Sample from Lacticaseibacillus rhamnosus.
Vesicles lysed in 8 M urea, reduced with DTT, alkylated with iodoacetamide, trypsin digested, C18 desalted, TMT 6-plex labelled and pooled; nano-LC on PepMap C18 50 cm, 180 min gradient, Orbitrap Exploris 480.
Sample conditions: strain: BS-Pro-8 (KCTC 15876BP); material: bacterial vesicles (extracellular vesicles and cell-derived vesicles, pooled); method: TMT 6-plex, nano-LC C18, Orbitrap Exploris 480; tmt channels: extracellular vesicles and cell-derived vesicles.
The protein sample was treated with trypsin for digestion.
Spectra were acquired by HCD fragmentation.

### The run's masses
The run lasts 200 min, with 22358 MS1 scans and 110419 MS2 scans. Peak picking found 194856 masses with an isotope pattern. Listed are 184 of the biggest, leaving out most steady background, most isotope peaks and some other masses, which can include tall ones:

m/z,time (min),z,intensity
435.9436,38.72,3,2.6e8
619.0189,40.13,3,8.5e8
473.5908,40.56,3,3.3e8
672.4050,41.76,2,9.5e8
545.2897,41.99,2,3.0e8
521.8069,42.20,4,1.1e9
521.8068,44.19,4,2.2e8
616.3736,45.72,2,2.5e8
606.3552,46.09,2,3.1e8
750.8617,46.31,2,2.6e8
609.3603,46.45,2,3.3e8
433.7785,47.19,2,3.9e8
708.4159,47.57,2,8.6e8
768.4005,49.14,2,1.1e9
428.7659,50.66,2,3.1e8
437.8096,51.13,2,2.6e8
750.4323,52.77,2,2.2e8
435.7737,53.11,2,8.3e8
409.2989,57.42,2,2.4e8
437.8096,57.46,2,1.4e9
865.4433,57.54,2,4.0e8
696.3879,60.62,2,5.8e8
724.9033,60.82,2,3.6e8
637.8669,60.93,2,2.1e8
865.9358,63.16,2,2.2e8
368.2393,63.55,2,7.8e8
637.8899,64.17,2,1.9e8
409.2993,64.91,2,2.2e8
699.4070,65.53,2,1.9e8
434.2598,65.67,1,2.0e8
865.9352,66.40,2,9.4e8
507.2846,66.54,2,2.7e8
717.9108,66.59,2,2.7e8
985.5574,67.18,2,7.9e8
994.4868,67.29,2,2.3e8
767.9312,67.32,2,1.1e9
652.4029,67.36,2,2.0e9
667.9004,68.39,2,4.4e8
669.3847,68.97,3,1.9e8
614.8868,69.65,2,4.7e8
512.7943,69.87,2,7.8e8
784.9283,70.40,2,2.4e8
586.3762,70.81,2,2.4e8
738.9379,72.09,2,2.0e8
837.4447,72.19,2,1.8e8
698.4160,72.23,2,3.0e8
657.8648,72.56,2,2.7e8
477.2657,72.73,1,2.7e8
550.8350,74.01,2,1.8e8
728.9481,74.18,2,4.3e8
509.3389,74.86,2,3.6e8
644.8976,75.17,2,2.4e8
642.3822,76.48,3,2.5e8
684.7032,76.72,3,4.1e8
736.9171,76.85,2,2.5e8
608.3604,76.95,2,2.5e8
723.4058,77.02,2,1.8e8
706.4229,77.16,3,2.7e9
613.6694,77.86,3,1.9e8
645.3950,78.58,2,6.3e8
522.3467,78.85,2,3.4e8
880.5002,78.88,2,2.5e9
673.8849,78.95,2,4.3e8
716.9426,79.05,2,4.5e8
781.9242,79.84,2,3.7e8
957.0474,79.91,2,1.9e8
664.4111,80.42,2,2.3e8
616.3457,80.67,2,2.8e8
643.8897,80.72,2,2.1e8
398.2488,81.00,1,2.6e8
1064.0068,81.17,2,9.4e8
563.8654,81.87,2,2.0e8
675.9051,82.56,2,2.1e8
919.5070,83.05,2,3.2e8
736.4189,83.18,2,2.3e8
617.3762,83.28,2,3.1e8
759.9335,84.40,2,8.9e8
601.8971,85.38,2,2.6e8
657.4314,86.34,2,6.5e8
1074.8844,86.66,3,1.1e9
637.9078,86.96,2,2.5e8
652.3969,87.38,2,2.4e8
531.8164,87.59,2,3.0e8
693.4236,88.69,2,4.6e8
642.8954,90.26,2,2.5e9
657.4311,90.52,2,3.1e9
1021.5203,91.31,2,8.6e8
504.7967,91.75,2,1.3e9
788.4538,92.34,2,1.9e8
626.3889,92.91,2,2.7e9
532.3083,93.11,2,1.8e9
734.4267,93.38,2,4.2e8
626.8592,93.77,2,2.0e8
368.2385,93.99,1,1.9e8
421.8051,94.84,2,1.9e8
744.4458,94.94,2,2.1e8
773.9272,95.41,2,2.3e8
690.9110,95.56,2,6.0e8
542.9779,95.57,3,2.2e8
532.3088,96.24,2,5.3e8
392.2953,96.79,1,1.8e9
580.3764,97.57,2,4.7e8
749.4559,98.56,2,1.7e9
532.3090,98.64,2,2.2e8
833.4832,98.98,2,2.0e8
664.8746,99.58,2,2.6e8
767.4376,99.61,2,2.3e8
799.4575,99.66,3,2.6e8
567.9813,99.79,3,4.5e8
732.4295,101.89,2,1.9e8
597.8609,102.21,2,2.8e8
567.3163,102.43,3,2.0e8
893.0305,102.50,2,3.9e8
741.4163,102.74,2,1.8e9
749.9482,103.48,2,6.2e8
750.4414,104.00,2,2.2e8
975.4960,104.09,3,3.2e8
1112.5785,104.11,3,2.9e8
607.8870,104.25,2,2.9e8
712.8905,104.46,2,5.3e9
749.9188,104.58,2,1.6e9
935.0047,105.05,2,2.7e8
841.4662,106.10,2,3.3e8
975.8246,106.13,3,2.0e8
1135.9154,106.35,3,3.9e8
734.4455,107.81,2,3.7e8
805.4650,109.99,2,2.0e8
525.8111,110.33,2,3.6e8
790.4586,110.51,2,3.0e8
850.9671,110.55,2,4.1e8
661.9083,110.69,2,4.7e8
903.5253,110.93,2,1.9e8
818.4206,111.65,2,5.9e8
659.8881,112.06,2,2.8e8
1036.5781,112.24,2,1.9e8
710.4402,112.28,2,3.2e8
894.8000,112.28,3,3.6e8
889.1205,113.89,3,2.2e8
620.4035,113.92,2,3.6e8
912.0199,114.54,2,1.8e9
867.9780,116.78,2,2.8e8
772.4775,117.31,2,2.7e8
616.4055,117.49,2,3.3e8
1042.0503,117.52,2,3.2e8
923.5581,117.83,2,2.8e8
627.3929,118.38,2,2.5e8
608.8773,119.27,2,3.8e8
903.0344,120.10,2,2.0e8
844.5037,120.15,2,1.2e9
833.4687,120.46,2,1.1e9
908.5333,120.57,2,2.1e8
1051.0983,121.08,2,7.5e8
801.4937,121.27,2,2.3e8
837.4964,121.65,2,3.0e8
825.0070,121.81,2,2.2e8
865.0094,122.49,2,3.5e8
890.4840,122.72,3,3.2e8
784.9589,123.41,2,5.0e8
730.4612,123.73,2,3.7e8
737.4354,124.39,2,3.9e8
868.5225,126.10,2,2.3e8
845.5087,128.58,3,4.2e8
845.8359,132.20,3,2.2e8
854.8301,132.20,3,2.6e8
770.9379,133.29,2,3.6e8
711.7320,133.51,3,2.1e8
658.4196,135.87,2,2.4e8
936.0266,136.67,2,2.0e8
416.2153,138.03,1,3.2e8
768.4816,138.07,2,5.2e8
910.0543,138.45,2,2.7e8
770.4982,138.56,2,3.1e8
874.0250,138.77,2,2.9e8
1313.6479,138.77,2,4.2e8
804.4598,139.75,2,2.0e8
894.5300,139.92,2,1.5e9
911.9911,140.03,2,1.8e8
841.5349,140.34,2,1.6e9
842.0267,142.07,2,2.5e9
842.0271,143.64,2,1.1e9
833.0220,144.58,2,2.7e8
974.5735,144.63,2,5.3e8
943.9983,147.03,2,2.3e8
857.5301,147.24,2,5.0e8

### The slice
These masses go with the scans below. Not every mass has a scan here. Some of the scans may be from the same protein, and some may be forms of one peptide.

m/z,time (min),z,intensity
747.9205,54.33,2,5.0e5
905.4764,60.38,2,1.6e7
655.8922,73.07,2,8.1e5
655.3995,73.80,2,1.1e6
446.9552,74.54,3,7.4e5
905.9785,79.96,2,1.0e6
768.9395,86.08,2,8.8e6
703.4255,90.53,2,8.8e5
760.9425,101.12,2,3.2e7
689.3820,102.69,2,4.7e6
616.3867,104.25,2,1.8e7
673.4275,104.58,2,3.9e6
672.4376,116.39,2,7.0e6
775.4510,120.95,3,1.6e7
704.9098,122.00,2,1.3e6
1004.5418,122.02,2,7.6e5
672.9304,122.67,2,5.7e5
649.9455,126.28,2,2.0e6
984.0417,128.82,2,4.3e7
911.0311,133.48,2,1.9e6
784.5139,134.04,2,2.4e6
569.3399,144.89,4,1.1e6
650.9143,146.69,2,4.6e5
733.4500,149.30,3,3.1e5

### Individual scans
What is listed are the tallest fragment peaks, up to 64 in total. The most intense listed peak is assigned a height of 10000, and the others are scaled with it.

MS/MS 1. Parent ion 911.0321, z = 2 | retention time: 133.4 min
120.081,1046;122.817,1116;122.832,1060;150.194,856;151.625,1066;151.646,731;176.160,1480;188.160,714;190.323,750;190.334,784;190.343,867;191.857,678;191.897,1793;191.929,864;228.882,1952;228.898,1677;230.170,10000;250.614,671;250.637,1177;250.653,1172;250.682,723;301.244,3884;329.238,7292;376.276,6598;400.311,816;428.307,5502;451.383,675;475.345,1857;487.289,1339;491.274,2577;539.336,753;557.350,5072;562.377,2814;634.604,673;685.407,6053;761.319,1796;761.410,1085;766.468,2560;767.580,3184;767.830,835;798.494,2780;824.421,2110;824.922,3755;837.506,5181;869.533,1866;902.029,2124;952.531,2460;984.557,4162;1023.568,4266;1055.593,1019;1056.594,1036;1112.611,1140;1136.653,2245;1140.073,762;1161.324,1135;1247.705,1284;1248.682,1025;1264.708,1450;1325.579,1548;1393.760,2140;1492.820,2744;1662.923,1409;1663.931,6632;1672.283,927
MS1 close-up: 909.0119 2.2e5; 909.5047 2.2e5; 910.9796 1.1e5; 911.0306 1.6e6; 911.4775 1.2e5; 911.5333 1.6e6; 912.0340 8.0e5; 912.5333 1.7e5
Match: (tmt)-VVEQLADAGFSVK(tmt) - 99%
Labelled peaks: 230.170 is intact tag, 329.238 is b1, 376.276 is y1, 685.407 is b4, 428.307 is b2, 837.506 is y6, 557.350 is b3, 1023.568 is y8, 984.557 is b7, 301.244 is a1, 562.377 is y3, 798.494 is b5, 1492.820 is y12, 766.468 is y5, 952.531 is y7, 1136.653 is y9, 1393.760 is y11, 902.029 is precursor-H2O 2+, 869.533 is b6, 475.345 is y2, 1264.708 is y10, 1112.611 is b9, 120.081 is imm F, 1056.594 is b8 13C, 1055.593 is b8, 400.311 is a2, 539.336 is b3-H2O

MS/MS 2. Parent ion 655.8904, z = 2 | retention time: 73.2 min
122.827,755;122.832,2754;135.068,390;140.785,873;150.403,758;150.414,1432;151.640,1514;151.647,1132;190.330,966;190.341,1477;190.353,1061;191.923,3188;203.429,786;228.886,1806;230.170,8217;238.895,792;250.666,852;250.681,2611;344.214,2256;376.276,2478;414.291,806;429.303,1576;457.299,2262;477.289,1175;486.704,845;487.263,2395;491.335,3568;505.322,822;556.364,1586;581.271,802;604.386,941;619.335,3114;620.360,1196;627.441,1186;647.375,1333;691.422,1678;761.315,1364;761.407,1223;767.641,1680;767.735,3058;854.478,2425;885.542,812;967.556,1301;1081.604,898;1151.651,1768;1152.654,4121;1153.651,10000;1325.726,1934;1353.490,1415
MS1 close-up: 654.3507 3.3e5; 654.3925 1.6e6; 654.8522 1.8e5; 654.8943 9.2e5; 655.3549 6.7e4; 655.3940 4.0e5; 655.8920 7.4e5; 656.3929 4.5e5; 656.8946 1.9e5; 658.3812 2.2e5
Match: (tmt)-NIYSVEK(tmt) - 99%
Labelled peaks: 230.170 is intact tag, 376.276 is y1, 854.478 is y5, 457.299 is b2, 344.214 is b1, 691.422 is y4, 429.303 is a2, 647.375 is precursor-NH3 2+, 967.556 is y6, 620.360 is b3, 604.386 is y3, 505.322 is y2

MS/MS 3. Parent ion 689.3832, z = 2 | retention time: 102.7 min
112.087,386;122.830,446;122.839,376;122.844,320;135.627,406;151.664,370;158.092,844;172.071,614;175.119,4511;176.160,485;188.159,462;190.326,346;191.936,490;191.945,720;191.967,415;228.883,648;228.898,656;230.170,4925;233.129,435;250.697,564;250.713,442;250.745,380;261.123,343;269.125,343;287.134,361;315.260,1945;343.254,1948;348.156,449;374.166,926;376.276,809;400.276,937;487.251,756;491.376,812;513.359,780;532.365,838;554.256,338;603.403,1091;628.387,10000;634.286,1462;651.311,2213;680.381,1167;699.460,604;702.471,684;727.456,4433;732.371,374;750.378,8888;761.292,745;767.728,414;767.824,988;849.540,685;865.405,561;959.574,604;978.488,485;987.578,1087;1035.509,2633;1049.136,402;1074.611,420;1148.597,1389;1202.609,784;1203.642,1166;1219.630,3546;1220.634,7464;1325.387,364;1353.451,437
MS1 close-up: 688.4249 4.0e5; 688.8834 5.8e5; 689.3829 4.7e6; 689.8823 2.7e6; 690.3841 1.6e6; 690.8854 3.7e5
Match: (tmt)-LGLDVPYSER - 99%
Labelled peaks: 628.387 is b4, 750.378 is y6, 230.170 is intact tag, 175.119 is y1, 727.456 is b5, 1035.509 is y9, 651.311 is y5, 343.254 is b1, 315.260 is a1, 634.286 is y5-NH3, 680.381 is precursor-H2O 2+, 1203.642 is b9, 987.578 is b7, 400.276 is b2, 374.166 is y3-NH3, 158.092 is y1-NH3, 513.359 is b3, 959.574 is a7, 699.460 is a5, 865.405 is y7, 978.488 is y8, 348.156 is internal PYS, 233.129 is internal PY-CO, 1074.611 is b8, 112.087 is imm R-NH3, 732.371 is y6-H2O, 287.134 is y2-NH3, 261.123 is internal PY, 554.256 is y4

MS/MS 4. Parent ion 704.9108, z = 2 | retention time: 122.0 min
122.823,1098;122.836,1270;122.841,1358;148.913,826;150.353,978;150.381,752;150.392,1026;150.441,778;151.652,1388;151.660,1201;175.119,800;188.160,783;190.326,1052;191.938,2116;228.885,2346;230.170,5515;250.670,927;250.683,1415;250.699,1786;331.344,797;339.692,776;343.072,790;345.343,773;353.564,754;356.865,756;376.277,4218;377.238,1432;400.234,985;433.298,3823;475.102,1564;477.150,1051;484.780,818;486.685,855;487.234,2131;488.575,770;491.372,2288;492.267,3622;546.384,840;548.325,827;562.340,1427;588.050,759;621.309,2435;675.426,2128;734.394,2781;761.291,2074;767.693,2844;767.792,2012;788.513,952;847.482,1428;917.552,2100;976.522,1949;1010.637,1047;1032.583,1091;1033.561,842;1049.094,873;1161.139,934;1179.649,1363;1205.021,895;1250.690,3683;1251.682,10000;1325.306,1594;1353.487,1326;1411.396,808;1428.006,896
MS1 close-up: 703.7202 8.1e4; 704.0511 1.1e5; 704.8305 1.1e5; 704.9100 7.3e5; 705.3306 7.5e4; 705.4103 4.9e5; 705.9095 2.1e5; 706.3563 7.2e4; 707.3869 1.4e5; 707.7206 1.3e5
Match: (tmt)-FDELIEGK(tmt) - 99%
Labelled peaks: 230.170 is intact tag, 376.277 is y1, 433.298 is y2, 492.267 is b2, 734.394 is b4, 621.309 is b3, 675.426 is y4, 917.552 is y6, 976.522 is b6, 377.238 is b1, 847.482 is b5, 562.340 is y3, 1032.583 is y7, 788.513 is y5

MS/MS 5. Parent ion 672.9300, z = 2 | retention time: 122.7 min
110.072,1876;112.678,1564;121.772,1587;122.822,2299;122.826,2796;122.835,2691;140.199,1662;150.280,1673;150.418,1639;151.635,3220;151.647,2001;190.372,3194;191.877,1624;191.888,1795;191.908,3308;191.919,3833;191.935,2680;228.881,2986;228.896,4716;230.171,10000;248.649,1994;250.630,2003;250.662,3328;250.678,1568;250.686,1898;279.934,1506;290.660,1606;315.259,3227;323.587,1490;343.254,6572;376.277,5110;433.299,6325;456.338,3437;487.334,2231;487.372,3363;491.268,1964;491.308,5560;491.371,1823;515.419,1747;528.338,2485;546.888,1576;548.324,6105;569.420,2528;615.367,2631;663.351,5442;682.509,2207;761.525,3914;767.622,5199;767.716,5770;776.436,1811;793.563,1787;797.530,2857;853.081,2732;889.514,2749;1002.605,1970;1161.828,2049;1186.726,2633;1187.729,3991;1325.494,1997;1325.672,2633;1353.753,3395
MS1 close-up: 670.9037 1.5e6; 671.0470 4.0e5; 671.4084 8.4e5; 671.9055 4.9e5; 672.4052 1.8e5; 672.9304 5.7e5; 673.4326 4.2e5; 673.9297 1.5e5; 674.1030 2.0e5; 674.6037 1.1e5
Match: (tmt)-IILLN(deam)DGK(tmt) - 99%
Labelled peaks: 230.171 is intact tag, 343.254 is b1, 433.299 is y2, 548.324 is y3, 663.351 is y4, 376.277 is y1, 456.338 is b2, 315.259 is a1, 797.530 is b5, 889.514 is y6, 569.420 is b3, 682.509 is b4, 1002.605 is y7, 776.436 is y5

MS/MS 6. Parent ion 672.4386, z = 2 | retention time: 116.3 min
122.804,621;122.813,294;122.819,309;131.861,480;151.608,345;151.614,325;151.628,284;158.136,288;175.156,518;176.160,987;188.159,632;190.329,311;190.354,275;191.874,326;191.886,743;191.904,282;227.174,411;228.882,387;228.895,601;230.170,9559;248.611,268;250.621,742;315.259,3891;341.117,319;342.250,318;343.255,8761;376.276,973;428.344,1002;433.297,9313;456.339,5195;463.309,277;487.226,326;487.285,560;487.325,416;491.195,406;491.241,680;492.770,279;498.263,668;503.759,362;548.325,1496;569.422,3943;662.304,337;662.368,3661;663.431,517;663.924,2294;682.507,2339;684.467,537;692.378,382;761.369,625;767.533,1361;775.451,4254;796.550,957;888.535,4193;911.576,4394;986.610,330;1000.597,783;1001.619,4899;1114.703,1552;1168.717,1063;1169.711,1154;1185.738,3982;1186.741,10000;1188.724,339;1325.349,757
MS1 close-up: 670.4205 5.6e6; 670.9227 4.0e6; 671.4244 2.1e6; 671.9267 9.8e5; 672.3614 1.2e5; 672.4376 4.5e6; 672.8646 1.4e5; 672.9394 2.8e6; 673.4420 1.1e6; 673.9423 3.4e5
Relative to scan 5, this peptide measures about 0.98 Da lighter. The peaks in common include scan 5's b1, b2, b3, b4, y1, y2 and y3. Moved by the same mass: that scan's b5 to 796.550, y4 to 662.368, y5 to 775.451, y6 to 888.535, y7 to 1001.619.
Match: (tmt)-IILLNDGK(tmt) - 99%
Labelled peaks: 230.170 is intact tag, 433.297 is y2, 343.255 is b1, 456.339 is b2, 1001.619 is y7, 911.576 is b6, 775.451 is y5, 888.535 is y6, 569.422 is b3, 315.259 is a1, 662.368 is y4, 682.507 is b4, 663.924 is precursor-NH3 2+, 548.325 is y3, 428.344 is a2, 376.276 is y1, 796.550 is b5, 663.431 is precursor-H2O 2+, 227.174 is internal IL

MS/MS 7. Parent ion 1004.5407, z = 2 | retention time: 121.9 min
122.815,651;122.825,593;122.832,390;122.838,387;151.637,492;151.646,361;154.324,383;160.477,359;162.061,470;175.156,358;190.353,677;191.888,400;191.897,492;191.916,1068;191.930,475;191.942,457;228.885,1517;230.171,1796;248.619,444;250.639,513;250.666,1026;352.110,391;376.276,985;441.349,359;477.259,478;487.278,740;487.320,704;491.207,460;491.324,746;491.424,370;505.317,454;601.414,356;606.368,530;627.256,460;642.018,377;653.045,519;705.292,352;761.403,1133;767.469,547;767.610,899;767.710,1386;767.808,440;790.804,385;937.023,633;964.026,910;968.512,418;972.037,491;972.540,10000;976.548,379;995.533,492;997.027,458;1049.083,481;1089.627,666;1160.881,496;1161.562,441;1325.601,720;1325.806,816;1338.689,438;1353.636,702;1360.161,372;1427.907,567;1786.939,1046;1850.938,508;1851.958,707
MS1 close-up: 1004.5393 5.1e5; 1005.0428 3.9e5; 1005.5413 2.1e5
Match: (tmt)-M(ox)NEEAVIEQLTEK(tmt) - 90%
Labelled peaks: 972.540 is precursor-CH4SO 2+, 230.171 is intact tag, 376.276 is y1, 1089.627 is y7, 606.368 is y3, 995.533 is precursor-H2O 2+, 505.317 is y2, 1161.562 is b8, 976.548 is y6

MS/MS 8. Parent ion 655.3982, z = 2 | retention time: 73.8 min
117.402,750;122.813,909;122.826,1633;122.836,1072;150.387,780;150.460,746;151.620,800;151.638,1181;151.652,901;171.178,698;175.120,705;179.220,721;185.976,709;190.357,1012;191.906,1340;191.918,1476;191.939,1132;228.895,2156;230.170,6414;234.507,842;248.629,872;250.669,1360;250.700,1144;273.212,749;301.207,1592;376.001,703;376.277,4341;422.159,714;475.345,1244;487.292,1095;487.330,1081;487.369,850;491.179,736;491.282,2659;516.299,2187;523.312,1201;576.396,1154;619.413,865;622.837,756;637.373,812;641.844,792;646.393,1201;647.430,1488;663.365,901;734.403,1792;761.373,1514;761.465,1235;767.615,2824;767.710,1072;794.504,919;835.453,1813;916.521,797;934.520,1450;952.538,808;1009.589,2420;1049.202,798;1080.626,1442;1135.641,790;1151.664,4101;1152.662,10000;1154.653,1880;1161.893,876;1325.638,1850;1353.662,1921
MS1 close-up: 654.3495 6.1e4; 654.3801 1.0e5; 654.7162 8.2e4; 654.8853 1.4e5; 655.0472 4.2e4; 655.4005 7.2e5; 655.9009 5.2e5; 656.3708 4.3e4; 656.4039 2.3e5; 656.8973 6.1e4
Match: (tmt)-AGSAFATVK(tmt) - 99%
Labelled peaks: 230.170 is intact tag, 376.277 is y1, 1009.589 is y8, 516.299 is b4, 835.453 is b7, 734.403 is b6, 301.207 is b1, 647.430 is y4, 934.520 is b8, 475.345 is y2, 646.393 is precursor-H2O 2+, 576.396 is y3, 794.504 is y5, 663.365 is b5, 273.212 is a1

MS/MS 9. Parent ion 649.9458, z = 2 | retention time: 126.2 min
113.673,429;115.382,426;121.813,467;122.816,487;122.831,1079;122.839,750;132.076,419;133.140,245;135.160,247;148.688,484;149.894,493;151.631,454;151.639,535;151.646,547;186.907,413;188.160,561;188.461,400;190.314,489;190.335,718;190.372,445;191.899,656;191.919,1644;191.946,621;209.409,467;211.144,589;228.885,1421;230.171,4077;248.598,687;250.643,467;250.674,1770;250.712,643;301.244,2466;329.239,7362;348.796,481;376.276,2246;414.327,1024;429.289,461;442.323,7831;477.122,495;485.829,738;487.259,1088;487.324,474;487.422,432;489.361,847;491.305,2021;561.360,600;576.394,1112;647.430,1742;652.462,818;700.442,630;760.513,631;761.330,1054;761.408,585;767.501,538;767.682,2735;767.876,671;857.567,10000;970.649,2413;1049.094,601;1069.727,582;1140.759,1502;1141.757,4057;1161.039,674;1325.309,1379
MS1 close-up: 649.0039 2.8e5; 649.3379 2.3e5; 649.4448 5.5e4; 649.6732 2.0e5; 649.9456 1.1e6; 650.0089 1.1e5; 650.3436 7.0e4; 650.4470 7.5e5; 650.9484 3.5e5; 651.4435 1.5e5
Match: (tmt)-VIPLASLK(tmt) - 99%
Labelled peaks: 857.567 is y6, 442.323 is b2, 329.239 is b1, 230.171 is intact tag, 301.244 is a1, 970.649 is y7, 376.276 is y1, 647.430 is y4, 576.394 is y3, 414.327 is a2, 489.361 is y2, 652.462 is b4, 485.829 is y7 2+, 760.513 is y5, 211.144 is internal IP, 429.289 is y6 2+

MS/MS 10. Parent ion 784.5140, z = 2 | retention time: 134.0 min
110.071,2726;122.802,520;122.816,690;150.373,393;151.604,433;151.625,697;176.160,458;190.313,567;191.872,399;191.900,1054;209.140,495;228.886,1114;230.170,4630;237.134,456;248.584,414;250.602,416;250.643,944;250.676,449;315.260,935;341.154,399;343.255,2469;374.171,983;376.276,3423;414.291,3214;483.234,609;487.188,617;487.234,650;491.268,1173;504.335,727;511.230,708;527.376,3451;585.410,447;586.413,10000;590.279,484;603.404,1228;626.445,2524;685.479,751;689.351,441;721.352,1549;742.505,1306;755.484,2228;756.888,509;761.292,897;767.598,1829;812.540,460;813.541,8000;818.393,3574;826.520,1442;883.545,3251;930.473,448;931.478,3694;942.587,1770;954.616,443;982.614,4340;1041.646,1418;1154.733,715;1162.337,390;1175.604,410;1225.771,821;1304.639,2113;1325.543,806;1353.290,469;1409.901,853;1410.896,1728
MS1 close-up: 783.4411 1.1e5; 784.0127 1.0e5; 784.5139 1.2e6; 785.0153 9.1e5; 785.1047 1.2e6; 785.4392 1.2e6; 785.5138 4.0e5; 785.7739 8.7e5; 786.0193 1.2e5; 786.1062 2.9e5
Match: (tmt)-LALVEAGVPIK(tmt) - 99%
Labelled peaks: 586.413 is y3, 813.541 is y6, 230.170 is intact tag, 982.614 is b8, 527.376 is b3, 376.276 is y1, 883.545 is b7, 414.291 is b2, 626.445 is b4, 343.255 is b1, 755.484 is b5, 942.587 is y7, 826.520 is b6, 1041.646 is y8, 742.505 is y5, 315.260 is a1, 1225.771 is y10, 685.479 is y4, 1154.733 is y9, 954.616 is a8

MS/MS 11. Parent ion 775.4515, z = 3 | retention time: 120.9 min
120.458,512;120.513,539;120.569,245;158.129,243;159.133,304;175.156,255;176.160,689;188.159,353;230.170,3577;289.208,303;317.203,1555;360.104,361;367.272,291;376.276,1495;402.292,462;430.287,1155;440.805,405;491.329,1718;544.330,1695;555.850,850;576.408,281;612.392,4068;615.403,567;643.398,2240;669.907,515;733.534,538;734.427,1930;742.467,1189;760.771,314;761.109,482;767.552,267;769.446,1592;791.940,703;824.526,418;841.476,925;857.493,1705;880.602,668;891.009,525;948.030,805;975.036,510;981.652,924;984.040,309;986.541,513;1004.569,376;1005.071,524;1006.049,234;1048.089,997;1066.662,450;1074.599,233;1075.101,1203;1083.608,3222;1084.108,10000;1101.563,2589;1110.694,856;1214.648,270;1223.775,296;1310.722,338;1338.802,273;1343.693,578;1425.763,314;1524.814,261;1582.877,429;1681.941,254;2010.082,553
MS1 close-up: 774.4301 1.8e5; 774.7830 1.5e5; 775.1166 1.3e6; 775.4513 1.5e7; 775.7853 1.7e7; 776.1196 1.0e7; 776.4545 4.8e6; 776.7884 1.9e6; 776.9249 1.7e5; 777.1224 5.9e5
Match: (tmt)-SINVVDEDIETFK(tmt)K(tmt) - 99%
Labelled peaks: 612.392 is y6 2+, 230.170 is intact tag, 1101.563 is b8, 643.398 is b4, 734.427 is y8 2+, 491.329 is y4 2+, 857.493 is b6, 544.330 is b3, 769.446 is precursor-H2O 3+, 317.203 is b1, 376.276 is y1, 742.467 is b5, 430.287 is b2, 841.476 is y10 2+, 981.652 is y4, 1110.694 is y5, 555.850 is y5 2+, 948.030 is y12 2+, 791.940 is y9 2+, 880.602 is y3, 1343.693 is b10, 615.403 is a4, 733.534 is y2, 891.009 is y11 2+, 1005.071 is y13 2+ 13C, 669.907 is y7 2+, 986.541 is b7, 975.036 is b13 2+, 402.292 is a2, 1582.877 is y9, 440.805 is y3 2+, 1004.569 is y13 2+, 360.104 is internal DED, 289.208 is a1, 1223.775 is y6, 367.272 is y2 2+, 1338.802 is y7, 1214.648 is b9, 1681.941 is y10

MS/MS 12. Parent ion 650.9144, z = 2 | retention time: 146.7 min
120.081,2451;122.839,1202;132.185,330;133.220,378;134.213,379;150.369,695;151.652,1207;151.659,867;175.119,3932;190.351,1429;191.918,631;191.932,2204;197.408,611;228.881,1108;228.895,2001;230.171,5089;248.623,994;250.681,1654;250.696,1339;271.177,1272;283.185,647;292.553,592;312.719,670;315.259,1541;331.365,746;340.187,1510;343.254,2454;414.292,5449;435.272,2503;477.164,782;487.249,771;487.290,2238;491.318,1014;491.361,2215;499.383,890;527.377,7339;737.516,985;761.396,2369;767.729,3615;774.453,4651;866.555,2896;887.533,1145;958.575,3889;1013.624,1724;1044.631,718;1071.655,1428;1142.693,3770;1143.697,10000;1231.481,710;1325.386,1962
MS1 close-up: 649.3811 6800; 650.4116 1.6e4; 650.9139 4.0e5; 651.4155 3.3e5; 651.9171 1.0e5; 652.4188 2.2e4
Match: (tmt)-LAIPIEFLR - 99%
Labelled peaks: 527.377 is b3, 414.292 is b2, 230.171 is intact tag, 774.453 is y6, 175.119 is y1, 958.575 is y8, 866.555 is b6, 435.272 is y3, 343.254 is b1, 120.081 is imm F, 1013.624 is b7, 315.259 is a1, 340.187 is internal PIE, 271.177 is y2-NH3, 887.533 is y7, 737.516 is b5, 499.383 is a3

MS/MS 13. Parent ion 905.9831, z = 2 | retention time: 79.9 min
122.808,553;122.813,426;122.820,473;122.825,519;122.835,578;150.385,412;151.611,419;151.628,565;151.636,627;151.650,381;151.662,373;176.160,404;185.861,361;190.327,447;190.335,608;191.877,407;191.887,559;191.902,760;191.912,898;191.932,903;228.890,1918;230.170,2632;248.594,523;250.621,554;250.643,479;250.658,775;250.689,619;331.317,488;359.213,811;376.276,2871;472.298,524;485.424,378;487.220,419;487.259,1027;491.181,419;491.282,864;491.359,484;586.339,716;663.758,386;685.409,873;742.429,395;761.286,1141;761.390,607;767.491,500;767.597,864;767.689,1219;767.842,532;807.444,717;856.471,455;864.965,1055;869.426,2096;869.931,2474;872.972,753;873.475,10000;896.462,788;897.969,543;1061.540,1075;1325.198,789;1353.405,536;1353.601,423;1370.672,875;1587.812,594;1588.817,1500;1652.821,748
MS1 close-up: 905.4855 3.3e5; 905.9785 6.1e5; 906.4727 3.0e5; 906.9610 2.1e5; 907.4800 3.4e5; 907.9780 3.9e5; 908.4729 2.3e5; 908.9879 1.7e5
Match: (tmt)-ELNVGNM(ox)SQTDK(tmt) picked at isotope +1 - 85%
Labelled peaks: 873.475 is precursor-CH4SO 2+, 376.276 is y1, 230.170 is intact tag, 1061.540 is y8-CH4SO, 1370.672 is b11-CH4SO, 685.409 is b4, 359.213 is b1, 896.462 is precursor-H2O 2+, 807.444 is y5, 586.339 is b3, 472.298 is b2, 856.471 is b6, 742.429 is b5

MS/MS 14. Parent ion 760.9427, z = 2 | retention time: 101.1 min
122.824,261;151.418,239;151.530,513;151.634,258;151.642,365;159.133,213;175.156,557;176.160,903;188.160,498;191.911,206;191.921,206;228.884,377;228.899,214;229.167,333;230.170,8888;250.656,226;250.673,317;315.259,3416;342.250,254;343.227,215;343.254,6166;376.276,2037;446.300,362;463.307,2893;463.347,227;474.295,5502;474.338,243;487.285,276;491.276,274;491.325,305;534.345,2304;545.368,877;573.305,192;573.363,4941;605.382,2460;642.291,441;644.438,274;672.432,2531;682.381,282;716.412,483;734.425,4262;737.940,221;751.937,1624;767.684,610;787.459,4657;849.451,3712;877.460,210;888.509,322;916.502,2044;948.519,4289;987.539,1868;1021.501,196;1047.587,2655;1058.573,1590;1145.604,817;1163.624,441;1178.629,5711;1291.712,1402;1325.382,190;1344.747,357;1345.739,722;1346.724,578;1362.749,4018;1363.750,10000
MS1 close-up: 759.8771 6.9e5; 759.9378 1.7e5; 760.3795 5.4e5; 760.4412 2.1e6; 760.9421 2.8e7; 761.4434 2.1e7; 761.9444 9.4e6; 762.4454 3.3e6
Match: (tmt)-IMVVDEAASK(tmt) - 99%
Labelled peaks: 230.170 is intact tag, 343.254 is b1, 1178.629 is y9, 474.295 is b2, 573.363 is b3, 787.459 is b5, 948.519 is y7, 734.425 is y5, 849.451 is y6, 315.259 is a1, 463.307 is y2, 1047.587 is y8, 672.432 is b4, 605.382 is y4, 534.345 is y3, 916.502 is b6, 376.276 is y1, 987.539 is b7, 751.937 is precursor-H2O 2+, 1058.573 is b8, 545.368 is a3, 1145.604 is b9, 716.412 is y5-H2O, 446.300 is a2, 888.509 is a6, 644.438 is a4

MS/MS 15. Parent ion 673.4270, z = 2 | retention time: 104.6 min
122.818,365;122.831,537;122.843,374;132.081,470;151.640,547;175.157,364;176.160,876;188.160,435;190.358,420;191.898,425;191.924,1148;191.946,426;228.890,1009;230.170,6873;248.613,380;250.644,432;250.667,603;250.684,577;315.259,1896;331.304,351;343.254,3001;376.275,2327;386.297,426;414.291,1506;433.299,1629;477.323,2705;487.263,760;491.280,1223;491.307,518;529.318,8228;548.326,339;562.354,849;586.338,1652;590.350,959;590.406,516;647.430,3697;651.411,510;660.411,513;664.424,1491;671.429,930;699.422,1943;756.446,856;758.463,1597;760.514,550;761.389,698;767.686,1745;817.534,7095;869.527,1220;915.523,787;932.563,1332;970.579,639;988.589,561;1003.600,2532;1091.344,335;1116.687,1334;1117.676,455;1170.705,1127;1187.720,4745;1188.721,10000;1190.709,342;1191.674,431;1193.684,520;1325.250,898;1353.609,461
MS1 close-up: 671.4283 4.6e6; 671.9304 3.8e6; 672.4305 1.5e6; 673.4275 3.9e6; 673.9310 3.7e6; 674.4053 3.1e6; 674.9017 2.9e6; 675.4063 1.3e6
Match: (tmt)-LADGIGLTK(tmt) - 99%
Labelled peaks: 529.318 is b3, 817.534 is y6, 230.170 is intact tag, 647.430 is y4, 343.254 is b1, 477.323 is y2, 1003.600 is y8, 376.275 is y1, 699.422 is b5, 315.259 is a1, 586.338 is b4, 414.291 is b2, 664.424 is precursor-H2O 2+, 932.563 is y7, 869.527 is b7, 671.429 is a5, 756.446 is b6, 970.579 is b8, 760.514 is y5, 590.406 is y3, 386.297 is a2

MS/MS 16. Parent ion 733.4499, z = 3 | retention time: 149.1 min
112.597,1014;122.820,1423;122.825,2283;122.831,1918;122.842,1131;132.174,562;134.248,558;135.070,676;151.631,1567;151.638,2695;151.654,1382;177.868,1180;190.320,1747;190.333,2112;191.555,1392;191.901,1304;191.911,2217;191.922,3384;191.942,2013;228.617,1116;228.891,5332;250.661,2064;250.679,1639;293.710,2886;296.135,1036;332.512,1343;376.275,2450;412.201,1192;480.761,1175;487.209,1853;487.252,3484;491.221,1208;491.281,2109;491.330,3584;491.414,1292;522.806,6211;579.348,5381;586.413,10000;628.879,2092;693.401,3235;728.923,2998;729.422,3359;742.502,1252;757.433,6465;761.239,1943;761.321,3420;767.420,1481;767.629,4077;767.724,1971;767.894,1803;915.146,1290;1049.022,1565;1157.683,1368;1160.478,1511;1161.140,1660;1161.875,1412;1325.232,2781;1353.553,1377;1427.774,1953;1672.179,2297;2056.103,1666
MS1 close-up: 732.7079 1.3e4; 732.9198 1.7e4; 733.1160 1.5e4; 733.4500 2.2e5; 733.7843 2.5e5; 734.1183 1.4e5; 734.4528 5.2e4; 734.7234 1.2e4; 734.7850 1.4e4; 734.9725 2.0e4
Relative to scan 10, the neutral mass is about 630.31 Da heavier. The peaks in common include that scan's y1, y3 and y5. Moved by the same mass: scan 10's b3 to 1157.683 (b8 here).
Match: (tmt)-RPETFLALVEAGVPIK(tmt) - 99%
Labelled peaks: 586.413 is y3, 757.433 is b12 2+, 522.806 is b7 2+, 579.348 is b8 2+, 729.422 is b11 2+ 13C, 693.401 is b10 2+, 728.923 is b11 2+, 293.710 is y3 2+, 376.275 is y1, 628.879 is b9 2+, 1157.683 is b8, 742.502 is y5

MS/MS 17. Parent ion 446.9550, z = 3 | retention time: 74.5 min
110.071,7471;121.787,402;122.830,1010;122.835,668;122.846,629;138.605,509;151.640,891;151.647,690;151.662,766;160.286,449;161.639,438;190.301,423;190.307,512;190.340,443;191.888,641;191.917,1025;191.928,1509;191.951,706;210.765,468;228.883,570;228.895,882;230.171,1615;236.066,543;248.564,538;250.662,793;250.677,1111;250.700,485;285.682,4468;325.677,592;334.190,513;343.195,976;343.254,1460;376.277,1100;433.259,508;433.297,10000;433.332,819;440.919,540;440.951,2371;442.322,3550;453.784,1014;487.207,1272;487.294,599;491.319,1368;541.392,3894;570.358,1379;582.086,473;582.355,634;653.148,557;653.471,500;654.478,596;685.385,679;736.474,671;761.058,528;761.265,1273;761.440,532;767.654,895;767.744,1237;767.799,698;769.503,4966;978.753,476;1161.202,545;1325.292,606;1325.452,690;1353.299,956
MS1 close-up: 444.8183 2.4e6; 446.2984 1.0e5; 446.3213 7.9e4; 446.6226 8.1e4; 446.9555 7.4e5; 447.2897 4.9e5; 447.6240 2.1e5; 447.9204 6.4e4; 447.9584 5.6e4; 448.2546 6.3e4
Match: (tmt)-IVVLDHGK(tmt) - 99%
Labelled peaks: 433.297 is y2, 110.071 is imm H, 769.503 is b5, 285.682 is y3 2+, 541.392 is b3, 442.322 is b2, 440.951 is precursor-H2O 3+, 230.171 is intact tag, 343.254 is b1, 570.358 is y3, 376.277 is y1, 453.784 is b6 2+, 343.195 is y4 2+, 685.385 is y4, 654.478 is b4, 334.190 is y4-H2O 2+

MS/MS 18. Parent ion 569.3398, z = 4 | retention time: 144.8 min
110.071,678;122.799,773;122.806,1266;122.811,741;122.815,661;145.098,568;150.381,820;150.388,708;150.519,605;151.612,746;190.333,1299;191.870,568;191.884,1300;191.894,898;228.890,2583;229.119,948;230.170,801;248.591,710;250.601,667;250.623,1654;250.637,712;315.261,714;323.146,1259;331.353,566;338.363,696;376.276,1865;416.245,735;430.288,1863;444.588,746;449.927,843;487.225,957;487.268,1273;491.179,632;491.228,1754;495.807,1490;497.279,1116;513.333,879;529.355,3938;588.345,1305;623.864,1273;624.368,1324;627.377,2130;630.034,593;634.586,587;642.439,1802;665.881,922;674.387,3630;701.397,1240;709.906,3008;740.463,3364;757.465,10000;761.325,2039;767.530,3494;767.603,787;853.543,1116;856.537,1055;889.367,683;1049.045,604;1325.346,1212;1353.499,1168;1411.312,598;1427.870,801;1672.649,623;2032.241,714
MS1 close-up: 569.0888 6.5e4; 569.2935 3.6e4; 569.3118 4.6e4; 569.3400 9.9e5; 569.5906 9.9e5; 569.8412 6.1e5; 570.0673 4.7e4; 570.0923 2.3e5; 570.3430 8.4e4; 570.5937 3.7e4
Match: (tmt)-LSVLDVATAANHILNHK(tmt) - 99%
Labelled peaks: 757.465 is b5, 529.355 is b3, 674.387 is y10 2+, 740.463 is y4, 709.906 is y11 2+, 627.377 is y3, 376.276 is y1, 430.288 is b2, 642.439 is b4, 495.807 is y6 2+, 624.368 is y9 2+ 13C, 588.345 is y8 2+, 623.864 is y9 2+, 323.146 is internal ANH, 701.397 is y11-NH3 2+, 853.543 is y5, 856.537 is b6, 229.119 is internal LD, 665.881 is y10-NH3 2+, 513.333 is y2, 449.927 is y10 3+, 230.170 is intact tag, 416.245 is y9 3+, 315.261 is a1, 110.071 is imm H

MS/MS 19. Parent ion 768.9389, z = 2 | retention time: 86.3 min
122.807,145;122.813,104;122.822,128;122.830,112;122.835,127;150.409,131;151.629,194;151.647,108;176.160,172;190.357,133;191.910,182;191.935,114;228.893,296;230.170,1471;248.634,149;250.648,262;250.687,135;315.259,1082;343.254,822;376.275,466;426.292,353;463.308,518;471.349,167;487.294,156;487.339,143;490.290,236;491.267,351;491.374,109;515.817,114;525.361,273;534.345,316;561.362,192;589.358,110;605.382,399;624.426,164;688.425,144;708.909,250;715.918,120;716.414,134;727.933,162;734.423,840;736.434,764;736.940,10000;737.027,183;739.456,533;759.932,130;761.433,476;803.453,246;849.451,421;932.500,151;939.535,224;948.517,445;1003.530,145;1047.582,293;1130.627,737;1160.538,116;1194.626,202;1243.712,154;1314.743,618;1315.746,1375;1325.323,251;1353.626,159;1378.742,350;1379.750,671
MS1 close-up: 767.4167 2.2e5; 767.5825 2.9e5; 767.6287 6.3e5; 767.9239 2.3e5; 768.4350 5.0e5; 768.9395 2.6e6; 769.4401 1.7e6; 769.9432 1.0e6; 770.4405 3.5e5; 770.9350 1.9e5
Relative to scan 14, the neutral mass is about 15.99 Da heavier. The peaks in common include that scan's y1, y2, y3, y4, y5, y6, y7 and y8. Shifted by that mass: scan 14's b2 to 490.290, b3 to 589.358, b4 to 688.425, b5 to 803.453, b6 to 932.500.
Match: (tmt)-IM(ox)VVDEAASK(tmt) - 99%
Labelled peaks: 736.940 is precursor-CH4SO 2+, 230.170 is intact tag, 315.259 is a1, 734.423 is y5, 343.254 is b1, 1130.627 is y9-CH4SO, 739.456 is b5-CH4SO, 463.308 is y2, 376.275 is y1, 948.517 is y7, 849.451 is y6, 605.382 is y4, 426.292 is b2-CH4SO, 534.345 is y3, 1047.582 is y8, 525.361 is b3-CH4SO, 803.453 is b5, 490.290 is b2, 939.535 is b7-CH4SO, 1194.626 is y9, 561.362 is a3, 624.426 is b4-CH4SO, 932.500 is b6, 1003.530 is b7, 688.425 is b4, 716.414 is y5-H2O, 759.932 is precursor-H2O 2+, 589.358 is b3

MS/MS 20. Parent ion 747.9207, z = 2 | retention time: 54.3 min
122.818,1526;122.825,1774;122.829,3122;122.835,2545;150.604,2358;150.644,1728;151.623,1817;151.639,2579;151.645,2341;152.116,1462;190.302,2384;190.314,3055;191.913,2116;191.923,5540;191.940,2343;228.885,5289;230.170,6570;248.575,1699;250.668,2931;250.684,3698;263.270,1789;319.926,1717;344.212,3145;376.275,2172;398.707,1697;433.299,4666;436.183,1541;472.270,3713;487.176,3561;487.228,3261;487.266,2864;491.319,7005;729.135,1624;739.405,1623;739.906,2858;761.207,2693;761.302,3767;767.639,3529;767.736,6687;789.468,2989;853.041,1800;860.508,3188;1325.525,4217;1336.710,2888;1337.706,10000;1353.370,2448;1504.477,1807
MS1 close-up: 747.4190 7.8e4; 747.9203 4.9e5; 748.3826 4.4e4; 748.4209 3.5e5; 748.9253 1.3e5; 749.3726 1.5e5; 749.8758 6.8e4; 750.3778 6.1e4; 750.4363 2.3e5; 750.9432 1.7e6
Match: (tmt)-NQYAGAVEGK(tmt) - 85%
Labelled peaks: 230.170 is intact tag, 433.299 is y2, 472.270 is b2, 860.508 is y7, 344.212 is b1, 789.468 is y6, 739.906 is precursor-NH3 2+ 13C, 376.275 is y1, 739.405 is precursor-NH3 2+

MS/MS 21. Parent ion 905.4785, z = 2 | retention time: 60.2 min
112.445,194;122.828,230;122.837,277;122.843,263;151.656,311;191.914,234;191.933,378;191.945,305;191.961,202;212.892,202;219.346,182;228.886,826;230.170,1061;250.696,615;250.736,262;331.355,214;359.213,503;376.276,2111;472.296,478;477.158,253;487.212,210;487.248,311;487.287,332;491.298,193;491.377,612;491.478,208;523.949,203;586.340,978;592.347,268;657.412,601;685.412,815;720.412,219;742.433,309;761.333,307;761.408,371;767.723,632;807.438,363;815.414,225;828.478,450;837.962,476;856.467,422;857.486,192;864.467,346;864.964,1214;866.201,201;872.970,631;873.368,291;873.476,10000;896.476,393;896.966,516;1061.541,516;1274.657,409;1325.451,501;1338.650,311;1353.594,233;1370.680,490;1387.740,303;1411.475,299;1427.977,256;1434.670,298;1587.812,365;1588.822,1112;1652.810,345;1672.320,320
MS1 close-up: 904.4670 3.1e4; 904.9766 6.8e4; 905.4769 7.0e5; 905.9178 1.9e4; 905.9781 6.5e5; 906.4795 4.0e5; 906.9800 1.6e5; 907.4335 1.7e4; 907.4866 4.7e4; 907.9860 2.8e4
Match: (tmt)-ELNVGNM(ox)SQTDK(tmt) - 99%
Labelled peaks: 873.476 is precursor-CH4SO 2+, 376.276 is y1, 230.170 is intact tag, 586.340 is b3, 685.412 is b4, 657.412 is a4, 1061.541 is y8-CH4SO, 896.966 is precursor-NH3 2+, 359.213 is b1, 1370.680 is b11-CH4SO, 472.296 is b2, 828.478 is a6, 856.467 is b6, 1274.657 is y10-CH4SO, 896.476 is precursor-H2O 2+, 807.438 is y5, 1338.650 is y10, 742.433 is b5, 1387.740 is y11-CH4SO, 1434.670 is b11, 592.347 is y3, 720.412 is y4, 491.298 is y2

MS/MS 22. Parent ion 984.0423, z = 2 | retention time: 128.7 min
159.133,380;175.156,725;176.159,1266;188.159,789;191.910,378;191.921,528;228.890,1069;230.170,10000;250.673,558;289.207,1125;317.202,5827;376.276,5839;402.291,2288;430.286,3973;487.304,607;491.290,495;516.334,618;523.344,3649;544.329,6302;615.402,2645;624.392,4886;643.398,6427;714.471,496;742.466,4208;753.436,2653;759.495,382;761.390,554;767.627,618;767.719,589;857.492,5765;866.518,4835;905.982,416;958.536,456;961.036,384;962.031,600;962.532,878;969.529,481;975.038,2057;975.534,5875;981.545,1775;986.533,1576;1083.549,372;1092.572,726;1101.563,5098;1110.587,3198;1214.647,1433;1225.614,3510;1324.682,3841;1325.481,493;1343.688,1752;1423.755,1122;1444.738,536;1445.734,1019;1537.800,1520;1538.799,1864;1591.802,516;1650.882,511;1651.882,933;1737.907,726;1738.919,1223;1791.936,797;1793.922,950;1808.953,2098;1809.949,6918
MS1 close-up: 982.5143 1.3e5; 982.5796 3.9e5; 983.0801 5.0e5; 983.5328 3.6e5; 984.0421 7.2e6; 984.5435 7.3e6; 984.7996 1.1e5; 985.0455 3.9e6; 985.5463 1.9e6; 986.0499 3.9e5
Relative to scan 11, this peptide measures about 357.26 Da lighter. The peaks in common include that scan's b4, b5, b6, b7, b8, b9, b10 and y1. Moved by the same mass: scan 11's y3 to 523.344 (y2 here), y4 to 624.392 (y3 here), y5 to 753.436 (y4 here), y6 to 866.518 (y5 here), y7 to 981.545 (y6 here).
Match: (tmt)-SINVVDEDIETFK(tmt) - 99%
Labelled peaks: 230.170 is intact tag, 643.398 is b4, 544.329 is b3, 975.534 is precursor-NH3 2+, 376.276 is y1, 317.202 is b1, 857.492 is b6, 1101.563 is b8, 624.392 is y3, 866.518 is y5, 742.466 is b5, 430.286 is b2, 1324.682 is y9, 523.344 is y2, 1225.614 is y8, 1110.587 is y7, 753.436 is y4, 615.402 is a4, 402.291 is a2, 975.038 is precursor-H2O 2+, 1538.799 is y11 13C, 981.545 is y6, 1343.688 is b10, 986.533 is b7, 1537.800 is y11, 1214.647 is b9, 289.207 is a1, 1423.755 is y10, 1651.882 is y12 13C, 1092.572 is y7-H2O, 516.334 is a3, 1444.738 is b11, 1591.802 is b12, 1650.882 is y12, 714.471 is a5, 958.536 is a7, 1083.549 is b8-H2O

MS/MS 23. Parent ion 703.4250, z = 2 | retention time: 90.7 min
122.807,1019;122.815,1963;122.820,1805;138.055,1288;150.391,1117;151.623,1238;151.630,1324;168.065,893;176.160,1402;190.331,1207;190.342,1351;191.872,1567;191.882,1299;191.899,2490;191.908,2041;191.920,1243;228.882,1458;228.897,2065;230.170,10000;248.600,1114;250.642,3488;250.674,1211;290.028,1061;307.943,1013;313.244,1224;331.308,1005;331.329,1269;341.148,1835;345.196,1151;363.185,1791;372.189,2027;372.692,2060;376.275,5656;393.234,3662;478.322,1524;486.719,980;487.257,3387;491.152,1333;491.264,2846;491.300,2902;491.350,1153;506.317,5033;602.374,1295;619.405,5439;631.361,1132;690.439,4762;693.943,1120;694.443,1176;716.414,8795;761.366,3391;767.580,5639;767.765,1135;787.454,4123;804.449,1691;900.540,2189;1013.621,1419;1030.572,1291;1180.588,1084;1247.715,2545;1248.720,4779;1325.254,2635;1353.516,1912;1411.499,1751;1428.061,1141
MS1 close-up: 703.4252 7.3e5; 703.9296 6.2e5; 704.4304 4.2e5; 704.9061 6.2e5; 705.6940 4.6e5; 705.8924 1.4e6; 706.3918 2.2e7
Match: (tmt)-YLIAPQDK(tmt) - 99%
Labelled peaks: 230.170 is intact tag, 716.414 is y4, 376.275 is y1, 619.405 is b3, 506.317 is b2, 690.439 is b4, 787.454 is y5, 393.234 is b1, 491.300 is y2, 900.540 is y6, 341.148 is internal PQD, 478.322 is a2, 1013.621 is y7, 1030.572 is b7

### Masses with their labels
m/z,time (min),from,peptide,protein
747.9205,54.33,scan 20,(tmt)-NQYAGAVEGK(tmt),ABC transporter ATP-binding protein (A0A508YIM1)
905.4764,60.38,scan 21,(tmt)-ELNVGNM(ox)SQTDK(tmt),PTS mannose transporter subunit IIAB (A0A2A5L2P2)
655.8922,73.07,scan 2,(tmt)-NIYSVEK(tmt),Sugar kinase (A0AAP8LUV1)
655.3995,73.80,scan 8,(tmt)-AGSAFATVK(tmt),Sugar kinase (A0AAP8LUV1)
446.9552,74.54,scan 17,(tmt)-IVVLDHGK(tmt),ABC transporter ATP-binding protein (A0A508YIM1)
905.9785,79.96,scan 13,(tmt)-ELNVGNM(ox)SQTDK(tmt) picked at isotope +1,PTS mannose transporter subunit IIAB (A0A2A5L2P2)
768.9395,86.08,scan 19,(tmt)-IM(ox)VVDEAASK(tmt),PTS mannose transporter subunit IIAB (A0A2A5L2P2)
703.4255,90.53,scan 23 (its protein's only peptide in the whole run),(tmt)-YLIAPQDK(tmt),ABC transporter permease (A0AB74ICV6) (rests on one peptide)
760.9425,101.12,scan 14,(tmt)-IMVVDEAASK(tmt),PTS mannose transporter subunit IIAB (A0A2A5L2P2)
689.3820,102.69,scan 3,(tmt)-LGLDVPYSER,Energy-coupling factor ABC transporter ATP-binding protein (A0A0E3CPI7)
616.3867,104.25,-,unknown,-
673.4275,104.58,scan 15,(tmt)-LADGIGLTK(tmt),Glutamine synthetase (A0AAP8LV49)
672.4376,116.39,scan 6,(tmt)-IILLNDGK(tmt),Energy-coupling factor ABC transporter ATP-binding protein (A0A0E3CPI7)
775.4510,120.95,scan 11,(tmt)-SINVVDEDIETFK(tmt)K(tmt),PTS mannose transporter subunit IIAB (A0A2A5L2P2)
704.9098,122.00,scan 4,(tmt)-FDELIEGK(tmt),ABC transporter ATP-binding protein (A0A508YIM1)
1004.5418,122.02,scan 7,(tmt)-M(ox)NEEAVIEQLTEK(tmt),Glutamine synthetase (A0AAP8LV49)
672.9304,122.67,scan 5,(tmt)-IILLN(deam)DGK(tmt),Energy-coupling factor ABC transporter ATP-binding protein (A0A0E3CPI7)
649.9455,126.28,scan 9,(tmt)-VIPLASLK(tmt),Glutamine synthetase (A0AAP8LV49)
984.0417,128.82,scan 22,(tmt)-SINVVDEDIETFK(tmt),PTS mannose transporter subunit IIAB (A0A2A5L2P2)
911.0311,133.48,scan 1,(tmt)-VVEQLADAGFSVK(tmt),Glutamine synthetase (A0AAP8LV49)
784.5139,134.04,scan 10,(tmt)-LALVEAGVPIK(tmt),PTS mannose transporter subunit IIAB (A0A2A5L2P2)
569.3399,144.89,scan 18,(tmt)-LSVLDVATAANHILNHK(tmt),PTS mannose transporter subunit IIAB (A0A2A5L2P2)
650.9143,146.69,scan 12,(tmt)-LAIPIEFLR,ABC transporter ATP-binding protein (A0A508YIM1)
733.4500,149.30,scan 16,(tmt)-RPETFLALVEAGVPIK(tmt),PTS mannose transporter subunit IIAB (A0A2A5L2P2)

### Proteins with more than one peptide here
- Scans 1, 7, 9 and 15: 4 peptides of Glutamine synthetase (CYJ91_11920, A0AAP8LV49). These scans cover residues 1-13, 33-40, 43-51 and 118-130 of its 447 residues.
- Scans 2 and 8: 2 peptides of Sugar kinase (CYJ91_13630, A0AAP8LUV1). These scans cover residues 107-115 and 245-251 of its 339 residues.
- Scans 3, 5 and 6: 2 peptides of Energy-coupling factor ABC transporter ATP-binding protein (BWR10_11810, A0A0E3CPI7). These scans cover residues 209-216 and 236-245 of its 278 residues.
- Scans 4, 12, 17 and 20: 4 peptides of ABC transporter ATP-binding protein (E6L36_01745, A0A508YIM1). These scans cover residues 32-40, 130-139, 556-563 and 581-588 of its 637 residues.
- Scans 10, 11, 13, 14, 16, 18, 19, 21 and 22: 7 peptides of PTS mannose transporter subunit IIAB (BWR10_01620, A0A2A5L2P2). These scans cover residues 30-39, 57-73, 85-112 and 119-132 of its 160 residues.